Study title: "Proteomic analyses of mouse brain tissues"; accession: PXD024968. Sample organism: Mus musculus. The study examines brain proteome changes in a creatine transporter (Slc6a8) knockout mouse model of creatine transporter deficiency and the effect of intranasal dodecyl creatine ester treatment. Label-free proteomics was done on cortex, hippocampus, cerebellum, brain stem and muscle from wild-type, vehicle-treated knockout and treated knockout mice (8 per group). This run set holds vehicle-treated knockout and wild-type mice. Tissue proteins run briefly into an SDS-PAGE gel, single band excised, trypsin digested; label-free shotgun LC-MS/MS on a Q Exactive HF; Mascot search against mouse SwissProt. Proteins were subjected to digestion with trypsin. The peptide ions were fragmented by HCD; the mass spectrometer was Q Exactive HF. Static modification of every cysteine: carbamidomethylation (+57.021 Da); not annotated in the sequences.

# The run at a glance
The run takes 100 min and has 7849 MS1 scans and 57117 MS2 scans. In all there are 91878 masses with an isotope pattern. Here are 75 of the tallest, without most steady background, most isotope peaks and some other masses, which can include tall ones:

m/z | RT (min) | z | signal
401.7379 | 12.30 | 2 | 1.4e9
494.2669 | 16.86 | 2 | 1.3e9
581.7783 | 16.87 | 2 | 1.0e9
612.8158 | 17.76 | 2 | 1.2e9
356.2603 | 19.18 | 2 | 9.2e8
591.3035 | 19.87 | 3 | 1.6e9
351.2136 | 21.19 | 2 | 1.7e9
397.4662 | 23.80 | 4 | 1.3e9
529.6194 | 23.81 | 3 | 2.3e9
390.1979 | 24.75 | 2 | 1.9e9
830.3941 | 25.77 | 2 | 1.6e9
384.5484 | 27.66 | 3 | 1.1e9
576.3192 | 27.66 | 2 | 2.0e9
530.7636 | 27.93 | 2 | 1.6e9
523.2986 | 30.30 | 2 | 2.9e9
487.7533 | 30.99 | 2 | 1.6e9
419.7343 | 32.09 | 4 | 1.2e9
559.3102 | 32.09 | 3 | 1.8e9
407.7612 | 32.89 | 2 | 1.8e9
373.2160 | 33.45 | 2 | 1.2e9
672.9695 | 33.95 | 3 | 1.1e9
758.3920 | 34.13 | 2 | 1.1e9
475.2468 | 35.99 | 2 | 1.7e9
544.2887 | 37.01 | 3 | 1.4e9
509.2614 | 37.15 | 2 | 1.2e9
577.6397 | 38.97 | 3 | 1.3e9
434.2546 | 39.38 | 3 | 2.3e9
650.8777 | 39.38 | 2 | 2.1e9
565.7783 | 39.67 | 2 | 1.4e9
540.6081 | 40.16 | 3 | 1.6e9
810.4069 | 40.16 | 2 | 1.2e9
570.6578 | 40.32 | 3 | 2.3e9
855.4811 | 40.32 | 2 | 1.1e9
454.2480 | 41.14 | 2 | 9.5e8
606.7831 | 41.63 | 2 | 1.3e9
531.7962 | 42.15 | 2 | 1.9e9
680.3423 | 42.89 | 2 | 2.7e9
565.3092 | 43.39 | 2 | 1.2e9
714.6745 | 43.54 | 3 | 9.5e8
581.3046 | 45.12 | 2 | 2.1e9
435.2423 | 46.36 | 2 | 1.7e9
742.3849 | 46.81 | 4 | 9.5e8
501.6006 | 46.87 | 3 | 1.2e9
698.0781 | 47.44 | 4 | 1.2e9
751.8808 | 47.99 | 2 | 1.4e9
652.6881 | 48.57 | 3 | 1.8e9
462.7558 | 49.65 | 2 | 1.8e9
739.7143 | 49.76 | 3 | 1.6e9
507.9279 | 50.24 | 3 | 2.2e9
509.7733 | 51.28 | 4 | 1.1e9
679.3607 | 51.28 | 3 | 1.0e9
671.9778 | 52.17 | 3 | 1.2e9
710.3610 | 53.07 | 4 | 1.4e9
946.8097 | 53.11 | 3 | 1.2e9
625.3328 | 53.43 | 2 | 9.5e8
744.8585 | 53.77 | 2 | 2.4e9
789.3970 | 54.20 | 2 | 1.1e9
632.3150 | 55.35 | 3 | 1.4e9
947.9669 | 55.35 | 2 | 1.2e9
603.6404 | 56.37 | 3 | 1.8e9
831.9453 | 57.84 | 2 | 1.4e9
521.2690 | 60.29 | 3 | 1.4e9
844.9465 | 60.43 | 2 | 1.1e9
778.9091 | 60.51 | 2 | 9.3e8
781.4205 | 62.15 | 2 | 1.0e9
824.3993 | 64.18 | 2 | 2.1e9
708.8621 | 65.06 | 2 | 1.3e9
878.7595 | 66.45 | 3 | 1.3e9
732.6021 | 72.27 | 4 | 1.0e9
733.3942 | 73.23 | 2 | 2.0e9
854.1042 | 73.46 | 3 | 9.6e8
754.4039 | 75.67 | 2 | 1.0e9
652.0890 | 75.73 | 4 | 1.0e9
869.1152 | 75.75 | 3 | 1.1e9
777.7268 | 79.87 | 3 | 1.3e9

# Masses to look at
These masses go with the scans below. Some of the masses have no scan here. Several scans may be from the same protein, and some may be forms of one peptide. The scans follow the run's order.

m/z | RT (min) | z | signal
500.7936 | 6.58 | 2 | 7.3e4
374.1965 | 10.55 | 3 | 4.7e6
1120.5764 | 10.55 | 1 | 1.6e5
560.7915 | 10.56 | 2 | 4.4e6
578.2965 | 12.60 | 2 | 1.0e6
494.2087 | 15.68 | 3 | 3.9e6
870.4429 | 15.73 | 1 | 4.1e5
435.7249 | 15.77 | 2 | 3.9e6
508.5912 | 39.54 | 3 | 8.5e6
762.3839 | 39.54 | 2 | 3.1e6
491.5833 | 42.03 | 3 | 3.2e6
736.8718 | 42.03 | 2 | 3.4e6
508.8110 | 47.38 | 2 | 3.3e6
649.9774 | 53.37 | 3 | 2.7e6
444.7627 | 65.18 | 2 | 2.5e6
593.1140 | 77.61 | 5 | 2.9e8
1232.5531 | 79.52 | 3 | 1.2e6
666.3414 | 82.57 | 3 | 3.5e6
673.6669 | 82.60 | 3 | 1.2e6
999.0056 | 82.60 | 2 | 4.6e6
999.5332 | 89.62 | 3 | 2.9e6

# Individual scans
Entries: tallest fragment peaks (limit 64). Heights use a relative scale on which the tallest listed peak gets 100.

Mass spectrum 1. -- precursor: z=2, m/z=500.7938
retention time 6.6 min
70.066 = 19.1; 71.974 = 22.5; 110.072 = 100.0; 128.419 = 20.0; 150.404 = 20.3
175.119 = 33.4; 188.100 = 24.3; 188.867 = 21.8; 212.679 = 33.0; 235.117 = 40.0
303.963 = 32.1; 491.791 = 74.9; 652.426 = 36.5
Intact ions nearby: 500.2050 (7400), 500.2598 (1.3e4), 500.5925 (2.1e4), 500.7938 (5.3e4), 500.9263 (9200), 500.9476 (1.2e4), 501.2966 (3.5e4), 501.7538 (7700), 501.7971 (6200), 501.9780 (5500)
Candidate peptides: {"HPNLVHKR": "strong"}
Marked peaks: 175.119 [y1] | 652.426 [y5] | 235.117 [b2] | 491.791 [precursor-H2O²⁺] | 70.066 [imm P] | 110.072 [imm H]

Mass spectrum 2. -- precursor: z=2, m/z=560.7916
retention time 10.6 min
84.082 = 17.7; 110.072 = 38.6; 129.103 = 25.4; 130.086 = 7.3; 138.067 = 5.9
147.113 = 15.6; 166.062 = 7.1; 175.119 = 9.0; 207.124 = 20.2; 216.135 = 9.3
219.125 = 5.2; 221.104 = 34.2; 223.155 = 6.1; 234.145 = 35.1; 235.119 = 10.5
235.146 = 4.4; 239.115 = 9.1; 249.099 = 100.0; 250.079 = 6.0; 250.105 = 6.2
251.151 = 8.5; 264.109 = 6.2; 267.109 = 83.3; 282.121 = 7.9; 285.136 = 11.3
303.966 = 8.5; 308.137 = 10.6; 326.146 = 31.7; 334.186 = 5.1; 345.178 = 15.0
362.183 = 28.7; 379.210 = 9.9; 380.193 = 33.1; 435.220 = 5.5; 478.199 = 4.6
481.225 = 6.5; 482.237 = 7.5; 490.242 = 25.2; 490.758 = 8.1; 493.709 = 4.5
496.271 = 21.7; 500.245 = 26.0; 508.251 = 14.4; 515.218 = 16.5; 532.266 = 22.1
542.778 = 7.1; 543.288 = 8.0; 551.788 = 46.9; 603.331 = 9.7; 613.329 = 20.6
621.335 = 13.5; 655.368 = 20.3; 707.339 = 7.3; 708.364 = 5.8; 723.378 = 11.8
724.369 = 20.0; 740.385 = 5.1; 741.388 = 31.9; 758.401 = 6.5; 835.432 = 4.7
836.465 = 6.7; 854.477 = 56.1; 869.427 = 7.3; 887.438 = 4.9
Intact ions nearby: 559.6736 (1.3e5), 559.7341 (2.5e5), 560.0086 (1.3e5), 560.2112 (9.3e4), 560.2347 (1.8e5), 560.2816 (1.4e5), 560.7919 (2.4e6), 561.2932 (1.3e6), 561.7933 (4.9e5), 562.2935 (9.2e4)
Candidate peptides: {"EHIQLHESK": "very strong"}
Marked peaks: 147.113 [y1] | 234.145 [y2] | 500.245 [y4] | 613.329 [y5] | 741.388 [y6] | 854.477 [y7] | 496.271 [y8²⁺] | 267.109 [b2] | 380.193 [b3] | 508.251 [b4] | 621.335 [b5] | 758.401 [b6] | 887.438 [b7] | 129.103 [y1-H2O] | 130.086 [y1-NH3] | 216.135 [y2-H2O] | 345.178 [y3-H2O] | 482.237 [y4-H2O] | 723.378 [y6-H2O] | 724.369 [y6-NH3] | 836.465 [y7-H2O] | 249.099 [b2-H2O] | 362.183 [b3-H2O] | 490.242 [b4-H2O] | 603.331 [b5-H2O] | 740.385 [b6-H2O] | 869.427 [b7-H2O] | 435.220 [b7-H2O²⁺] | 239.115 [a2] | 551.788 [precursor-H2O²⁺] | 223.155 [int. HI-CO] | 251.151 [int. HI] | 379.210 [int. HIQ] | 84.082 [imm K-NH3] | 110.072 [imm H]

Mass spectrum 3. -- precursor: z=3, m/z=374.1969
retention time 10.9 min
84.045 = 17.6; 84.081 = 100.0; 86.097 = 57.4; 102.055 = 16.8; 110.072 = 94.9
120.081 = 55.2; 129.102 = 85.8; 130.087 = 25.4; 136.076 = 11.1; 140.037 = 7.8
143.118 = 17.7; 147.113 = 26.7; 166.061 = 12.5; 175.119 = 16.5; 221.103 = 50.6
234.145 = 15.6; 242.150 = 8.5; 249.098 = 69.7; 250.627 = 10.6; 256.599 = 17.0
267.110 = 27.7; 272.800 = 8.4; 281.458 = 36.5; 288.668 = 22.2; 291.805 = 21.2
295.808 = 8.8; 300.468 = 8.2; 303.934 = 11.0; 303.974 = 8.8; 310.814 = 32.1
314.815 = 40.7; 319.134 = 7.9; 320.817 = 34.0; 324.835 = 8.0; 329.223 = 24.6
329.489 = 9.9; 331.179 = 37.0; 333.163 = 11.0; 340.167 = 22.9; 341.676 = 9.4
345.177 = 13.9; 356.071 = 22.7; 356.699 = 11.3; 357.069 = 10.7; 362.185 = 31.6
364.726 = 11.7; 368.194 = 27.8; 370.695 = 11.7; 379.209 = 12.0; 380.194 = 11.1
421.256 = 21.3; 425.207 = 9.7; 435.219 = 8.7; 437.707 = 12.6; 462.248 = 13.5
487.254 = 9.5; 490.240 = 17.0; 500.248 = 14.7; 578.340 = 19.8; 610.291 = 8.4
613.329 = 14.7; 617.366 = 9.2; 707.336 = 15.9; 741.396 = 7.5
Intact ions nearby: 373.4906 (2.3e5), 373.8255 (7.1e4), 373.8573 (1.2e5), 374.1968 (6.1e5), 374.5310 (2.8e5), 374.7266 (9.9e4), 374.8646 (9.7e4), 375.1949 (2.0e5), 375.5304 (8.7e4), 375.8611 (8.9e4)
Same neutral mass as scan 2, at another charge and at about the same time. The peaks in common include that scan's b2, b3, y1, y2, y4, y5 and y6.
Candidate peptides: {"EHIQLHESK": "very strong"}
Marked peaks: 147.113 [y1] | 234.145 [y2] | 500.248 [y4] | 250.627 [y4²⁺] | 613.329 [y5] | 741.396 [y6] | 267.110 [b2] | 380.194 [b3] | 129.102 [y1-H2O] | 130.087 [y1-NH3] | 345.177 [y3-H2O] | 249.098 [b2-H2O] | 362.185 [b3-H2O] | 490.240 [b4-H2O] | 370.695 [b6-H2O²⁺] | 435.219 [b7-H2O²⁺] | 102.055 [a1] | 368.194 [precursor-H2O³⁺] | 379.209 [int. HIQ] | 84.045 [imm E-H2O] | 84.081 [imm K-NH3] | 86.097 [imm L/I] | 110.072 [imm H]

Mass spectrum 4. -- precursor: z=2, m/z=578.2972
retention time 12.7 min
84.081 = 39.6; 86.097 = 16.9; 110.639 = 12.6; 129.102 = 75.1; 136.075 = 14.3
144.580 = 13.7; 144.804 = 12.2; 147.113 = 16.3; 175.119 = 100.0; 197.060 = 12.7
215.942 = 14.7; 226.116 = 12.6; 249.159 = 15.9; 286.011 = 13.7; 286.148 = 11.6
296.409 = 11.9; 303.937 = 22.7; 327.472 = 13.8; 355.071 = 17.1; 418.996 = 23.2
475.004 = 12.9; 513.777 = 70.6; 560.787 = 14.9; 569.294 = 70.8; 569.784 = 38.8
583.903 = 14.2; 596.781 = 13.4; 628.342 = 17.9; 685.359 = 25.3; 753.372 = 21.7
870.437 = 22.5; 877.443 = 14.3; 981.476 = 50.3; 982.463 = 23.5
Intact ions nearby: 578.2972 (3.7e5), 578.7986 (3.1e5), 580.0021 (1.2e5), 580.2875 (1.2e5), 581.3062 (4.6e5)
Candidate peptides: {"ERNAGPQIDR": "very strong"}
Marked peaks: 175.119 [y1] | 628.342 [y5] | 685.359 [y6] | 870.437 [y8] | 513.777 [y9²⁺] | 286.148 [b2] | 753.372 [b7] | 981.476 [b9] | 569.294 [precursor-H2O²⁺] | 569.784 [precursor-NH3²⁺] | 86.097 [imm L/I]

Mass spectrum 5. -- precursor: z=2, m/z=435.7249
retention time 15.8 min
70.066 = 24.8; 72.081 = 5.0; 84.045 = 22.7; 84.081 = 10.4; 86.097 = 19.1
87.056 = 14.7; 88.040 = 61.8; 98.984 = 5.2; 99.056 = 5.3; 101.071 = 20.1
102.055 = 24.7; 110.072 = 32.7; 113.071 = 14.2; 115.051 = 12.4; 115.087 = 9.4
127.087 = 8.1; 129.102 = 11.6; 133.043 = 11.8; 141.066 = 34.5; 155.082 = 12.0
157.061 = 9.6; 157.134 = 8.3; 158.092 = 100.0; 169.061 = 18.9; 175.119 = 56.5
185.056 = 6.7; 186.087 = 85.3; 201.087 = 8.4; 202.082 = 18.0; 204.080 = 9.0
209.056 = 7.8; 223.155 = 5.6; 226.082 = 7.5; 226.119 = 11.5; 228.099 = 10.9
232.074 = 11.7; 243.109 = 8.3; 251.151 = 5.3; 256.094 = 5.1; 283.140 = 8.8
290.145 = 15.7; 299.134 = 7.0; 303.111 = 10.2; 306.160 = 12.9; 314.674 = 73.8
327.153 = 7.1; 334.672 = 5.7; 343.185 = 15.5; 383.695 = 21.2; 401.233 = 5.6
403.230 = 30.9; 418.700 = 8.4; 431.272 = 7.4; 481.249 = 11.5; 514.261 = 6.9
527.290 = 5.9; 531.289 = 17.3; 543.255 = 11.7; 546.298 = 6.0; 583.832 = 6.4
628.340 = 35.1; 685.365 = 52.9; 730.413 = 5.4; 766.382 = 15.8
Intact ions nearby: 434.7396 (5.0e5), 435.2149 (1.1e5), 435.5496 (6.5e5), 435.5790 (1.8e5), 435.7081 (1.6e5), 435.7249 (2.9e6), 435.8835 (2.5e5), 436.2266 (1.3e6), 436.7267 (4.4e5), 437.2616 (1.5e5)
Relative to scan 4, this peptide measures about 285.14 Da lighter. The peaks in common include that scan's y1, y5 and y6.
Candidate peptides: {"NAGPQIDR": "very strong"}
Marked peaks: 175.119 [y1] | 290.145 [y2] | 403.230 [y3] | 531.289 [y4] | 628.340 [y5] | 314.674 [y5²⁺] | 685.365 [y6] | 343.185 [y6²⁺] | 186.087 [b2] | 243.109 [b3] | 514.261 [y4-NH3] | 306.160 [y5-NH3²⁺] | 334.672 [y6-NH3²⁺] | 169.061 [b2-NH3] | 226.082 [b3-NH3] | 87.056 [a1] | 158.092 [a2] | 127.087 [int. GP-CO] | 155.082 [int. GP] | 226.119 [int. PQ] | 283.140 [int. GPQ] | 70.066 [imm P] | 84.045 [imm Q-NH3] | 86.097 [imm L/I] | 88.040 [imm D] | 101.071 [imm Q]

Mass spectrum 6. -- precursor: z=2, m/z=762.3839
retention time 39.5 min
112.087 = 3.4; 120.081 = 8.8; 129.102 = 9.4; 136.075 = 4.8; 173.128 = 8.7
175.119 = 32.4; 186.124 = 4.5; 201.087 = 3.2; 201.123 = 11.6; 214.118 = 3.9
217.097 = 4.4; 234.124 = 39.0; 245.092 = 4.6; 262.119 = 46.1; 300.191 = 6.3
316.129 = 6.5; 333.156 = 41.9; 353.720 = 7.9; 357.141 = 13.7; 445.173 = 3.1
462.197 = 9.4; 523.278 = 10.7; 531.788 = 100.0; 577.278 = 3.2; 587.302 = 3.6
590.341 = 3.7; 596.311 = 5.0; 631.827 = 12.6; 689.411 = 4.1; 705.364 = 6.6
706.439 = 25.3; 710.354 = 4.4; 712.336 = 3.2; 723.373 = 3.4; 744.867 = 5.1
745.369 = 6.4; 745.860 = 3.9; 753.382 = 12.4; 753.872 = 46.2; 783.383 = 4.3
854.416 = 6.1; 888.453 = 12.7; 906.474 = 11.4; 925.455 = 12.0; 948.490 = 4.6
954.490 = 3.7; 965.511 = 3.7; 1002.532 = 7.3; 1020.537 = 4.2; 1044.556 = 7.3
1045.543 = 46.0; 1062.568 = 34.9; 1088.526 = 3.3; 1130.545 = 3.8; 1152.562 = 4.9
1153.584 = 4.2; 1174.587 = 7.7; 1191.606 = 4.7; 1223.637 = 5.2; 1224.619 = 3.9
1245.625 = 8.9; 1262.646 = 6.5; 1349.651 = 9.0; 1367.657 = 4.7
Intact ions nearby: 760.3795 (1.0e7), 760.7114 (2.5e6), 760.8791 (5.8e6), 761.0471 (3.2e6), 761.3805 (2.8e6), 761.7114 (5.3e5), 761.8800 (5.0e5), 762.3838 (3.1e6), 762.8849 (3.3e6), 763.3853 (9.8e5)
Candidate peptides: {"NFAEPGSDVYLRR": "very strong"}
Marked peaks: 175.119 [y1] | 706.439 [y5] | 965.511 [y8] | 1062.568 [y9] | 531.788 [y9²⁺] | 1191.606 [y10] | 596.311 [y10²⁺] | 1262.646 [y11] | 631.827 [y11²⁺] | 705.364 [y12²⁺] | 262.119 [b2] | 333.156 [b3] | 462.197 [b4] | 1349.651 [b12] | 590.341 [y4-NH3] | 689.411 [y5-NH3] | 948.490 [y8-NH3] | 1044.556 [y9-H2O] | 1045.543 [y9-NH3] | 523.278 [y9-NH3²⁺] | 1174.587 [y10-NH3] | 587.302 [y10-H2O²⁺] | 1245.625 [y11-NH3] | 245.092 [b2-NH3] | 316.129 [b3-NH3] | 445.173 [b4-NH3] | 234.124 [a2] | 753.382 [precursor-H2O²⁺] | 753.872 [precursor-NH3²⁺] | 201.087 [int. AE] | 357.141 [int. PGSD] | 112.087 [imm R-NH3] | 120.081 [imm F] | 136.075 [imm Y]

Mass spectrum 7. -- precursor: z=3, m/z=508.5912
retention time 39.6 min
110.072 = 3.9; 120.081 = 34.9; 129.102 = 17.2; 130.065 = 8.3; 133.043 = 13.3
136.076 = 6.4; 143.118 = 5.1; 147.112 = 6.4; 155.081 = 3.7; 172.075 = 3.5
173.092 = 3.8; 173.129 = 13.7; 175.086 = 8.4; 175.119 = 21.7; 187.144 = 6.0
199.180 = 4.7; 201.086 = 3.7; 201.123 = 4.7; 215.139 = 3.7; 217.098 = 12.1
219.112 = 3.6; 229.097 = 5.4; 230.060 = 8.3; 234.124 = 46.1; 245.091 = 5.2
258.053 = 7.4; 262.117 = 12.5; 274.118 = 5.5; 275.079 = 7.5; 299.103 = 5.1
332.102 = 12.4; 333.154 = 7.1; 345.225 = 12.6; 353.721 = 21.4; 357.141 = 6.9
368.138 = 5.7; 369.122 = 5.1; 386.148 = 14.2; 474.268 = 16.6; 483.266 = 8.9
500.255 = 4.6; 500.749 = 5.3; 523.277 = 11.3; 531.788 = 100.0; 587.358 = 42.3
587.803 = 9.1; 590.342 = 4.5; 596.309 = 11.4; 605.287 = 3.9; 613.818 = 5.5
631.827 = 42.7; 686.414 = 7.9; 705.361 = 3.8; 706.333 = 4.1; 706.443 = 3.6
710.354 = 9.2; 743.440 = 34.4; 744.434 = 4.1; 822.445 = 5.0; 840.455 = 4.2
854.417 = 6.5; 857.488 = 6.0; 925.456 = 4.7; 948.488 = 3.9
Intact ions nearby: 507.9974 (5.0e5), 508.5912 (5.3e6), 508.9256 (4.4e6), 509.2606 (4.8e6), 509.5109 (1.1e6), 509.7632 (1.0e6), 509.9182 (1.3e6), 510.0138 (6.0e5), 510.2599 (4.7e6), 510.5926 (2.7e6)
Same neutral mass as scan 6, at another charge and at about the same time. Recurring here: that scan's b2, b3, y1, y9²⁺, y10²⁺, y11²⁺ and y12²⁺.
Candidate peptides: {"NFAEPGSDVYLRR": "very strong"}
Marked peaks: 175.119 [y1] | 353.721 [y5²⁺] | 483.266 [y8²⁺] | 531.788 [y9²⁺] | 596.309 [y10²⁺] | 631.827 [y11²⁺] | 705.361 [y12²⁺] | 262.117 [b2] | 333.154 [b3] | 590.342 [y4-NH3] | 948.488 [y8-NH3] | 523.277 [y9-NH3²⁺] | 245.091 [b2-NH3] | 234.124 [a2] | 155.081 [int. PG] | 173.092 [int. AE-CO] | 201.086 [int. AE] | 219.112 [int. FA] | 357.141 [int. PGSD] | 120.081 [imm F] | 136.076 [imm Y]
Likely co-fragmented peptide: CNGVLEGIR, charge 2, m/z 509.26; its peaks: 275.079 [b2] | 332.102 [b3] | 345.225 [y3] | 474.268 [y4] | 686.414 [y6] | 743.440 [y7] | 857.488 [y8]

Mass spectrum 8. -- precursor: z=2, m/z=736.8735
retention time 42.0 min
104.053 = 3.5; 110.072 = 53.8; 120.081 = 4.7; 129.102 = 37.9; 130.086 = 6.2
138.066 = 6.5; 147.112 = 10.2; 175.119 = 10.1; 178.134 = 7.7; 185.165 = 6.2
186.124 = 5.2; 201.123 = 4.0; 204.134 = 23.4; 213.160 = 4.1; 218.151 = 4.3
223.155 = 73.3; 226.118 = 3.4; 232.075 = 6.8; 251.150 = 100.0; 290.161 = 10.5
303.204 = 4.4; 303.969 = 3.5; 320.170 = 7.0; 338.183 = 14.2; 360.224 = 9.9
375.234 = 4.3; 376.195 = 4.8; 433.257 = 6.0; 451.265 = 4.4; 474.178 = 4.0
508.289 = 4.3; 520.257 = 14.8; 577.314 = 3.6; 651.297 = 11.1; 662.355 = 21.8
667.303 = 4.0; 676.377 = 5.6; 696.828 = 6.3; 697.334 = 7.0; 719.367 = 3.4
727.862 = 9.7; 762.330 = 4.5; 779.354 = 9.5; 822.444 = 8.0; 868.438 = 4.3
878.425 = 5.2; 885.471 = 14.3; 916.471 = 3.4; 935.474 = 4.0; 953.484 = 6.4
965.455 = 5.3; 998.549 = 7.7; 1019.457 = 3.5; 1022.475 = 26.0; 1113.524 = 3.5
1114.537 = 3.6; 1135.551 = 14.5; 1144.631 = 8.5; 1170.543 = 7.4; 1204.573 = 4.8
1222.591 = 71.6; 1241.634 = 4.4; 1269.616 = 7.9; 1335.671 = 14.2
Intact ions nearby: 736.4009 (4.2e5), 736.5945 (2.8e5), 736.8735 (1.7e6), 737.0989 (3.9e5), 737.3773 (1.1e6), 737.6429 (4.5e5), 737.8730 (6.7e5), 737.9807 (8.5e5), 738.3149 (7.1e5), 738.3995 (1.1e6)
Candidate peptides: {"HLSLGSVQMCGVGK": "very strong"}
Marked peaks: 147.112 [y1] | 204.134 [y2] | 303.204 [y3] | 360.224 [y4] | 520.257 [y5] | 651.297 [y6] | 779.354 [y7] | 878.425 [y8] | 965.455 [y9] | 1022.475 [y10] | 1135.551 [y11] | 1222.591 [y12] | 1335.671 [y13] | 251.150 [b2] | 338.183 [b3] | 451.265 [b4] | 508.289 [b5] | 822.444 [b8] | 953.484 [b9] | 1113.524 [b10] | 1170.543 [b11] | 1269.616 [b12] | 129.102 [y1-H2O] | 130.086 [y1-NH3] | 186.124 [y2-H2O] | 762.330 [y7-NH3] | 1204.573 [y12-H2O] | 320.170 [b3-H2O] | 433.257 [b4-H2O] | 577.314 [b6-H2O] | 676.377 [b7-H2O] | 935.474 [b9-H2O] | 223.155 [a2] | 727.862 [precursor-H2O²⁺] | 201.123 [int. LS] | 104.053 [imm M] | 110.072 [imm H] | 1114.537 [b10 iso1]

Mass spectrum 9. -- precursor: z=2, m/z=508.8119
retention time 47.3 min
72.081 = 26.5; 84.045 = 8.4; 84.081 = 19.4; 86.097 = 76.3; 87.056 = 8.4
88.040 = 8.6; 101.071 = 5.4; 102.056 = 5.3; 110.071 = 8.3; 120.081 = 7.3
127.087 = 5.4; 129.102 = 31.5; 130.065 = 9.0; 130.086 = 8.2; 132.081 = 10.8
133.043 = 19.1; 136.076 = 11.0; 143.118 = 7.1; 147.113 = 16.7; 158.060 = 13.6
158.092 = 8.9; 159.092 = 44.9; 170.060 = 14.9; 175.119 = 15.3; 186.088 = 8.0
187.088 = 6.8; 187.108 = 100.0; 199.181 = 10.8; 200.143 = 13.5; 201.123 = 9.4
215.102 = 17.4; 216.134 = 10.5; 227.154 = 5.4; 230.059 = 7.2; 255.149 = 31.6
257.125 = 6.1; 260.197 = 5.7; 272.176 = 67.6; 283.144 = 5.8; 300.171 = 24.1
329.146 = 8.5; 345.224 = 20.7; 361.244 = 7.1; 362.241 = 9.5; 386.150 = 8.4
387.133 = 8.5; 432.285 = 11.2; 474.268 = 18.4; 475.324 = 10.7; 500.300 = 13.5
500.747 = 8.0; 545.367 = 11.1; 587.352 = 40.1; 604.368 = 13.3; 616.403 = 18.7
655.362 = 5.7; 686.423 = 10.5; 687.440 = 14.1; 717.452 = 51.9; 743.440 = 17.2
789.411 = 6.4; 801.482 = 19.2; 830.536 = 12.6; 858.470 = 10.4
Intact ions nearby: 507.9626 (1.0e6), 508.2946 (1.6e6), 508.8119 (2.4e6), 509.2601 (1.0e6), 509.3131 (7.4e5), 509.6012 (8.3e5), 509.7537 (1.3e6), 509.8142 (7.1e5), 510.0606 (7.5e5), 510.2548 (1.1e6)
Candidate peptides: {"WLLELSKK": "very strong"}
Marked peaks: 147.113 [y1] | 362.241 [y3] | 475.324 [y4] | 604.368 [y5] | 717.452 [y6] | 830.536 [y7] | 300.171 [b2] | 129.102 [y1-H2O] | 130.086 [y1-NH3] | 272.176 [a2] | 500.300 [precursor-NH3²⁺] | 84.045 [imm E-H2O] | 84.081 [imm K-NH3] | 86.097 [imm L/I] | 102.056 [imm E] | 159.092 [imm W]

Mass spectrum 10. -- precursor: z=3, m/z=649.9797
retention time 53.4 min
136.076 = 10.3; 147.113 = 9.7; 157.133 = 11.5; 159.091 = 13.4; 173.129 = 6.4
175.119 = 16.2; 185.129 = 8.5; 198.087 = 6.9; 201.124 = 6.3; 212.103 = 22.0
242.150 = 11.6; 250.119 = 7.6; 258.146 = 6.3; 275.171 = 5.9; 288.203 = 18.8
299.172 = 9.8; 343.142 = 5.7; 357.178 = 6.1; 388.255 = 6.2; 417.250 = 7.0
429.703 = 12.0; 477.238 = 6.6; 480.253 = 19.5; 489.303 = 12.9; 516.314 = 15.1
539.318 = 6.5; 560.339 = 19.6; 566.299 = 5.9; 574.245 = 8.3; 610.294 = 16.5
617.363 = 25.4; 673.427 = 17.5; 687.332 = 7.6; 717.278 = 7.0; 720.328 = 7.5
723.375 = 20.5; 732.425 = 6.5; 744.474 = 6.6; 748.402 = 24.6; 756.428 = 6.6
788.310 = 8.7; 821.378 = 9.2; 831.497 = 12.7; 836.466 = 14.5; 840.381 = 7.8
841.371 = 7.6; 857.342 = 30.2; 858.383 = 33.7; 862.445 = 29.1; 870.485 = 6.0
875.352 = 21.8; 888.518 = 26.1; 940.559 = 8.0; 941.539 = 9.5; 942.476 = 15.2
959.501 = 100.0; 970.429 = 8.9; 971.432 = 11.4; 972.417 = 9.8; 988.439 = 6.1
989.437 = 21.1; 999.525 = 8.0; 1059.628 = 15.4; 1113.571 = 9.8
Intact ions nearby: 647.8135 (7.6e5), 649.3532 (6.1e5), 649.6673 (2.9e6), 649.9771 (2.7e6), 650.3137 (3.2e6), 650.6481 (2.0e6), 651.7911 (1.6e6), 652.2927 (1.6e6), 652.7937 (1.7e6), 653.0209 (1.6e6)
Candidate peptides: {"KDENSINGMPNMTVELR": "very strong"}
Marked peaks: 175.119 [y1] | 288.203 [y2] | 417.250 [y3] | 516.314 [y4] | 617.363 [y5] | 748.402 [y6] | 862.445 [y7] | 959.501 [y8] | 480.253 [y8²⁺] | 574.245 [b5] | 687.332 [b6] | 429.703 [b8²⁺] | 989.437 [b9] | 942.476 [y8-NH3] | 840.381 [b8-H2O] | 841.371 [b8-NH3] | 971.432 [b9-H2O] | 972.417 [b9-NH3] | 173.129 [int. SI-CO] | 201.124 [int. SI] | 212.103 [int. PN] | 343.142 [int. MPN]
Likely co-fragmented peptide: TEHGYEASIAGSAIATLQK, charge 3, m/z 649.66; its peaks: 147.113 [y1] | 275.171 [y2] | 388.255 [y3] | 489.303 [y4] | 560.339 [y5] | 673.427 [y6] | 831.497 [y8] | 875.352 [b8] | 888.518 [y9] | 988.439 [b9]

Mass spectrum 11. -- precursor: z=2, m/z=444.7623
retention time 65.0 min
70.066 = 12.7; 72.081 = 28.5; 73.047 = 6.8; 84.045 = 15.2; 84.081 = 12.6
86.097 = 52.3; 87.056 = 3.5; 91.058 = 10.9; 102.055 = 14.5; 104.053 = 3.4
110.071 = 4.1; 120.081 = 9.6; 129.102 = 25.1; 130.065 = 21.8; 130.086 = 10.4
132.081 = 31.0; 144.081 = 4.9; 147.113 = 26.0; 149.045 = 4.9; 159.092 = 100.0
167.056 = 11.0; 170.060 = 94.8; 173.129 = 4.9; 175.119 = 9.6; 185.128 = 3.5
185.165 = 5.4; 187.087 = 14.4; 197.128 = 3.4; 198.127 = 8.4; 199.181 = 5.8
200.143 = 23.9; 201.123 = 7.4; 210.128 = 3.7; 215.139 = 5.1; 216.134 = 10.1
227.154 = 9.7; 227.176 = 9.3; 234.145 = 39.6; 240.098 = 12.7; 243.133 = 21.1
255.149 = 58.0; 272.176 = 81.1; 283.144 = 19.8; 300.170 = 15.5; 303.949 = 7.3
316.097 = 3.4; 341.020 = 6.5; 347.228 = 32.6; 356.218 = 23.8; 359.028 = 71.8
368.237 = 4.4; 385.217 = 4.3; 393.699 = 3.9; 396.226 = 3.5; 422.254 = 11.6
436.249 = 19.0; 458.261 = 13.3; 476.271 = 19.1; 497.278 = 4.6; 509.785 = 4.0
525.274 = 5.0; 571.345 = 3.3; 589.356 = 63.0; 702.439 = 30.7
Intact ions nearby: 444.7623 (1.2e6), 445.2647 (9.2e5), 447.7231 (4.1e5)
Against scan 9, this peptide measures about 128.10 Da lighter. Shared peaks include scan 9's b2 and y1. Moved by the same mass: scan 9's y3 to 234.145 (y2 here), y4 to 347.228 (y3 here), y5 to 476.271 (y4 here), y6 to 589.356 (y5 here), y7 to 702.439 (y6 here).
Candidate peptides: {"WLLELSK": "very strong"}
Marked peaks: 147.113 [y1] | 234.145 [y2] | 347.228 [y3] | 476.271 [y4] | 589.356 [y5] | 702.439 [y6] | 300.170 [b2] | 129.102 [y1-H2O] | 130.086 [y1-NH3] | 216.134 [y2-H2O] | 458.261 [y4-H2O] | 571.345 [y5-H2O] | 272.176 [a2] | 436.249 [precursor-NH3²⁺] | 173.129 [int. LS-CO] | 199.181 [int. LL-CO] | 201.123 [int. LS] | 215.139 [int. LE-CO] | 227.176 [int. LL] | 243.133 [int. LE] | 356.218 [int. LLE] | 84.045 [imm E-H2O] | 84.081 [imm K-NH3] | 86.097 [imm L/I] | 102.055 [imm E] | 159.092 [imm W]

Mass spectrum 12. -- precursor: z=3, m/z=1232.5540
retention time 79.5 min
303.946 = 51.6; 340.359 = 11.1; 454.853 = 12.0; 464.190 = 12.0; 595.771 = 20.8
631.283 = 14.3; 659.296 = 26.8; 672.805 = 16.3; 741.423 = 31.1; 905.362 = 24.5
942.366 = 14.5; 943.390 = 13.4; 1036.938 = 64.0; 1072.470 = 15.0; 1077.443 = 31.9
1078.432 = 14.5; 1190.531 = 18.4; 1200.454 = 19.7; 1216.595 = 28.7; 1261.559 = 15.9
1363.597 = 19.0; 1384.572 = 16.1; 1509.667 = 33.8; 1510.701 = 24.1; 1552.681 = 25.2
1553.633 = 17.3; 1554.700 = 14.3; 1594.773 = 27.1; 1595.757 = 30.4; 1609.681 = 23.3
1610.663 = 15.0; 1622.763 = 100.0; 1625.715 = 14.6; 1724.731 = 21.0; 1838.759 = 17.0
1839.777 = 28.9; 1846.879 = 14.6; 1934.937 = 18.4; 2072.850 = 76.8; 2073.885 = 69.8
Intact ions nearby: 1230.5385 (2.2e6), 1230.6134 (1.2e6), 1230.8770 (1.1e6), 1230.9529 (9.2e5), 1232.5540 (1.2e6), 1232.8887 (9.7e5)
Candidate peptides: {"RGCAVDMDTALATFIPHDNGPAAIEECCNWFR selected as M+1": "strong"}
Marked peaks: 942.366 [y6] | 1200.454 [y8] | 1384.572 [y10] | 1552.681 [y12] | 1609.681 [y13] | 1838.759 [y15] | 2072.850 [y17] | 1036.938 [y17²⁺] | 1625.715 [y28²⁺] | 659.296 [b6] | 905.362 [b8] | 1077.443 [b10] | 1190.531 [b11] | 595.771 [b11²⁺] | 1261.559 [b12] | 631.283 [b12²⁺] | 1509.667 [b14] | 1622.763 [b15] | 672.805 [b13-H2O²⁺] | 1594.773 [a15] | 464.190 [int. PHDN] | 1839.777 [y15 iso1]

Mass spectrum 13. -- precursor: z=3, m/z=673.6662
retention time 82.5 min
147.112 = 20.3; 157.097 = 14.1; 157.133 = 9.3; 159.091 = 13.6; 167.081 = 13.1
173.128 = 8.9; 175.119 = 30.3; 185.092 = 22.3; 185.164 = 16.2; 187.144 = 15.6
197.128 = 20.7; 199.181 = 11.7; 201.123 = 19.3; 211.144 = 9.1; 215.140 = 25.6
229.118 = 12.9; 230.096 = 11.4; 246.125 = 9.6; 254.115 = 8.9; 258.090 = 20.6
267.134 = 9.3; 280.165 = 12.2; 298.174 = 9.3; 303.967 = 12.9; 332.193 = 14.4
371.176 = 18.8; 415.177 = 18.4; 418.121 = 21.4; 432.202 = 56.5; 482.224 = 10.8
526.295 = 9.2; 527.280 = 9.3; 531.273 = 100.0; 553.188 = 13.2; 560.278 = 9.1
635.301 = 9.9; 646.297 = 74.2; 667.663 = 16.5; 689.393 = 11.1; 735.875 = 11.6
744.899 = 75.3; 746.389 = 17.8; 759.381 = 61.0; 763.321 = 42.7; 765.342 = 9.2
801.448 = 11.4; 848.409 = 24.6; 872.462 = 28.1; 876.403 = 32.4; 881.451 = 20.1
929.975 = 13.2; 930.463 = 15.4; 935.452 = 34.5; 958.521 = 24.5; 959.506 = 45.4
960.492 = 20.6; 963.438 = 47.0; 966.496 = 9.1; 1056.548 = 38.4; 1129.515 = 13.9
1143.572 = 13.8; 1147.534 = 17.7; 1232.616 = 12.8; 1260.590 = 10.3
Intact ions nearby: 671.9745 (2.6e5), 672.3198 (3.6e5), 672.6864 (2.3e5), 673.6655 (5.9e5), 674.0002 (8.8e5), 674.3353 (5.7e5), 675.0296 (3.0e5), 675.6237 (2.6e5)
Candidate peptides: no reliable match

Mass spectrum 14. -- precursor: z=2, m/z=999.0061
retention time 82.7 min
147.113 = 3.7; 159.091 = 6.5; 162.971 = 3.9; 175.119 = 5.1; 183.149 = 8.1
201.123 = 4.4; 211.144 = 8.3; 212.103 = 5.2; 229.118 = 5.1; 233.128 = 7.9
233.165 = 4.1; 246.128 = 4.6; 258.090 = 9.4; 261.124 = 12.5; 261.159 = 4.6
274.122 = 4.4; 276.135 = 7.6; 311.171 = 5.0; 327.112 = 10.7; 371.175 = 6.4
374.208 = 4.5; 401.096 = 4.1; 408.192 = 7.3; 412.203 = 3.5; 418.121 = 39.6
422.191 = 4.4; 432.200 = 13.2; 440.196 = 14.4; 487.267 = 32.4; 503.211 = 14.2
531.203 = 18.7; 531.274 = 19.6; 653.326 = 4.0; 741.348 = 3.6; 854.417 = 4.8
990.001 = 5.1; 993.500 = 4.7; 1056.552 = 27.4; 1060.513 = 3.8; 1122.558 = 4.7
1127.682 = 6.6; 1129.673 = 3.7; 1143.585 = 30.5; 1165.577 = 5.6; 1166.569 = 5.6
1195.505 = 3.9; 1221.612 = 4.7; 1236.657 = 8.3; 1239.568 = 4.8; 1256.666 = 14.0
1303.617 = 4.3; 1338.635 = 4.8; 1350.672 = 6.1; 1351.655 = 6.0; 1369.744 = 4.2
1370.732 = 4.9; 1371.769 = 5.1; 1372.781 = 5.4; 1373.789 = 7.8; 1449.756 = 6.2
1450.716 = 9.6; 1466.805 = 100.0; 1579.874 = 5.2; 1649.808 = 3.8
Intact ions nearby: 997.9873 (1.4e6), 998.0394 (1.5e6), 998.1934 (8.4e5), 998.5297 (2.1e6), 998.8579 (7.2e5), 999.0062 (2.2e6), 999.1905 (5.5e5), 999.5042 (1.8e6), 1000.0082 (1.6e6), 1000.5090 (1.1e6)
Candidate peptides: {"CPCLPLLSPSLLDVPCR": "very strong"}
Marked peaks: 175.119 [y1] | 432.200 [y3] | 531.274 [y4] | 1056.552 [y9] | 1143.585 [y10] | 1256.666 [y11] | 1369.744 [y12] | 1466.805 [y13] | 1579.874 [y14] | 258.090 [b2] | 418.121 [b3] | 531.203 [b4] | 741.348 [b6] | 854.417 [b7] | 1449.756 [y13-NH3] | 503.211 [a4] | 990.001 [precursor-H2O²⁺] | 183.149 [int. LP-CO] | 201.123 [int. LS] | 211.144 [int. LP] | 229.118 [int. LD] | 246.128 [int. CL-CO] | 274.122 [int. CL] | 371.175 [int. PCL]

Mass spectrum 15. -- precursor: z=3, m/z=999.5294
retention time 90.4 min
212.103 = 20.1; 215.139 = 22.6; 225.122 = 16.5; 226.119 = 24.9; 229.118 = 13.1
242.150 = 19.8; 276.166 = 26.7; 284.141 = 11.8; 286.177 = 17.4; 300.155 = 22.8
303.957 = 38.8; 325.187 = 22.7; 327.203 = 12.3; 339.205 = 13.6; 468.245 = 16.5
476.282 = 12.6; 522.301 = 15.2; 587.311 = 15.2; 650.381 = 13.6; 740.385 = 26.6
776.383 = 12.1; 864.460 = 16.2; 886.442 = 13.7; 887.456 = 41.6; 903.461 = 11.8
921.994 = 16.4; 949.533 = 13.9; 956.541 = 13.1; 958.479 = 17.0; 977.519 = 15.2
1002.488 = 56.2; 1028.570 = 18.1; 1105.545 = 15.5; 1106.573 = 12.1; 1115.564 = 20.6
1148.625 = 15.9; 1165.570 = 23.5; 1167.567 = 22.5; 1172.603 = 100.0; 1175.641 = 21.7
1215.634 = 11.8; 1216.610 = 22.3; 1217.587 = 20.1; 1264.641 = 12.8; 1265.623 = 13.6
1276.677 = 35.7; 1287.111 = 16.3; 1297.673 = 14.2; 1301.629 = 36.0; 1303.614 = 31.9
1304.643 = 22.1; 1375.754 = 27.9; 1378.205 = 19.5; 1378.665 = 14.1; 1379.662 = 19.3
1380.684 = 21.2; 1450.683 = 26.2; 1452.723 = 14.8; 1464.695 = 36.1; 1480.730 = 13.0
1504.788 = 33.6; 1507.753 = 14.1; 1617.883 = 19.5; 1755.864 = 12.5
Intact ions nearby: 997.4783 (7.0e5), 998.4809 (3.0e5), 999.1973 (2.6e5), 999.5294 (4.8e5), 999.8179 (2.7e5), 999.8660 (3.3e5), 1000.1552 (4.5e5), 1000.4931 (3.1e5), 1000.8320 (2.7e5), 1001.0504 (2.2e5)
Candidate peptides: {"KLQPNLYVVAELFTGSEELDNIFVTR selected as M+1": "very weak"}
Marked peaks: 276.166 [y2] | 522.301 [y4] | 864.460 [y7] | 1106.573 [y9] | 1379.662 [y12] | 1480.730 [y13] | 956.541 [b8] | 1304.643 [y11-H2O] | 339.205 [b6-NH3²⁺] | 1115.564 [b20-NH3²⁺] | 1172.603 [b21-NH3²⁺]

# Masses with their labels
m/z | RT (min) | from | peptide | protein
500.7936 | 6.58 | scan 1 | HPNLVHKR | Agl
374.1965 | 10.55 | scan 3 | EHIQLHESK | Agl
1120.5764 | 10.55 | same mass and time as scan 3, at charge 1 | EHIQLHESK | Agl
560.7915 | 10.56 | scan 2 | EHIQLHESK | Agl
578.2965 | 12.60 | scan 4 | ERNAGPQIDR | Agl
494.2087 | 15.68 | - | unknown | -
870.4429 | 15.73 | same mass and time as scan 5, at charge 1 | NAGPQIDR | Agl
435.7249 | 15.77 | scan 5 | NAGPQIDR | Agl
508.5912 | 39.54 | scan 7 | NFAEPGSDVYLRR | Agl
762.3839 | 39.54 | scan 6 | NFAEPGSDVYLRR | Agl
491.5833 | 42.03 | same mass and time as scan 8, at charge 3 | HLSLGSVQMCGVGK | Agl
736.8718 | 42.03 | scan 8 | HLSLGSVQMCGVGK | Agl
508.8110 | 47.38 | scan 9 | WLLELSKK | Agl
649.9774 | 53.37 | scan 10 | KDENSINGMPNMTVELR | Agl
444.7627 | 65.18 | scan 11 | WLLELSK | Agl
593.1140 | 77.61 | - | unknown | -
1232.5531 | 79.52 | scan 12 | RGCAVDMDTALATFIPHDNGPAAIEECCNWFR selected as M+1 | Agl
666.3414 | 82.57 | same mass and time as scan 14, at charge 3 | CPCLPLLSPSLLDVPCR | Agl
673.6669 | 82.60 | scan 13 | unknown | -
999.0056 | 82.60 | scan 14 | CPCLPLLSPSLLDVPCR | Agl
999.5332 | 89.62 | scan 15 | KLQPNLYVVAELFTGSEELDNIFVTR selected as M+1 (only a guess) | Agl, if the peptide is right

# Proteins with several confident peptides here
- Scans 1, 2, 3, 4, 5, 6, 7, 8, 9, 10, 11, 12 and 14: 11 peptides of Glycogen debranching enzyme (Agl, F8VPN4). These scans cover residues 344-375, 470-482, 791-816, 1039-1069, 1219-1228, 1296-1303 and 1352-1359 of its 1532 residues. Scan 15 may belong here too.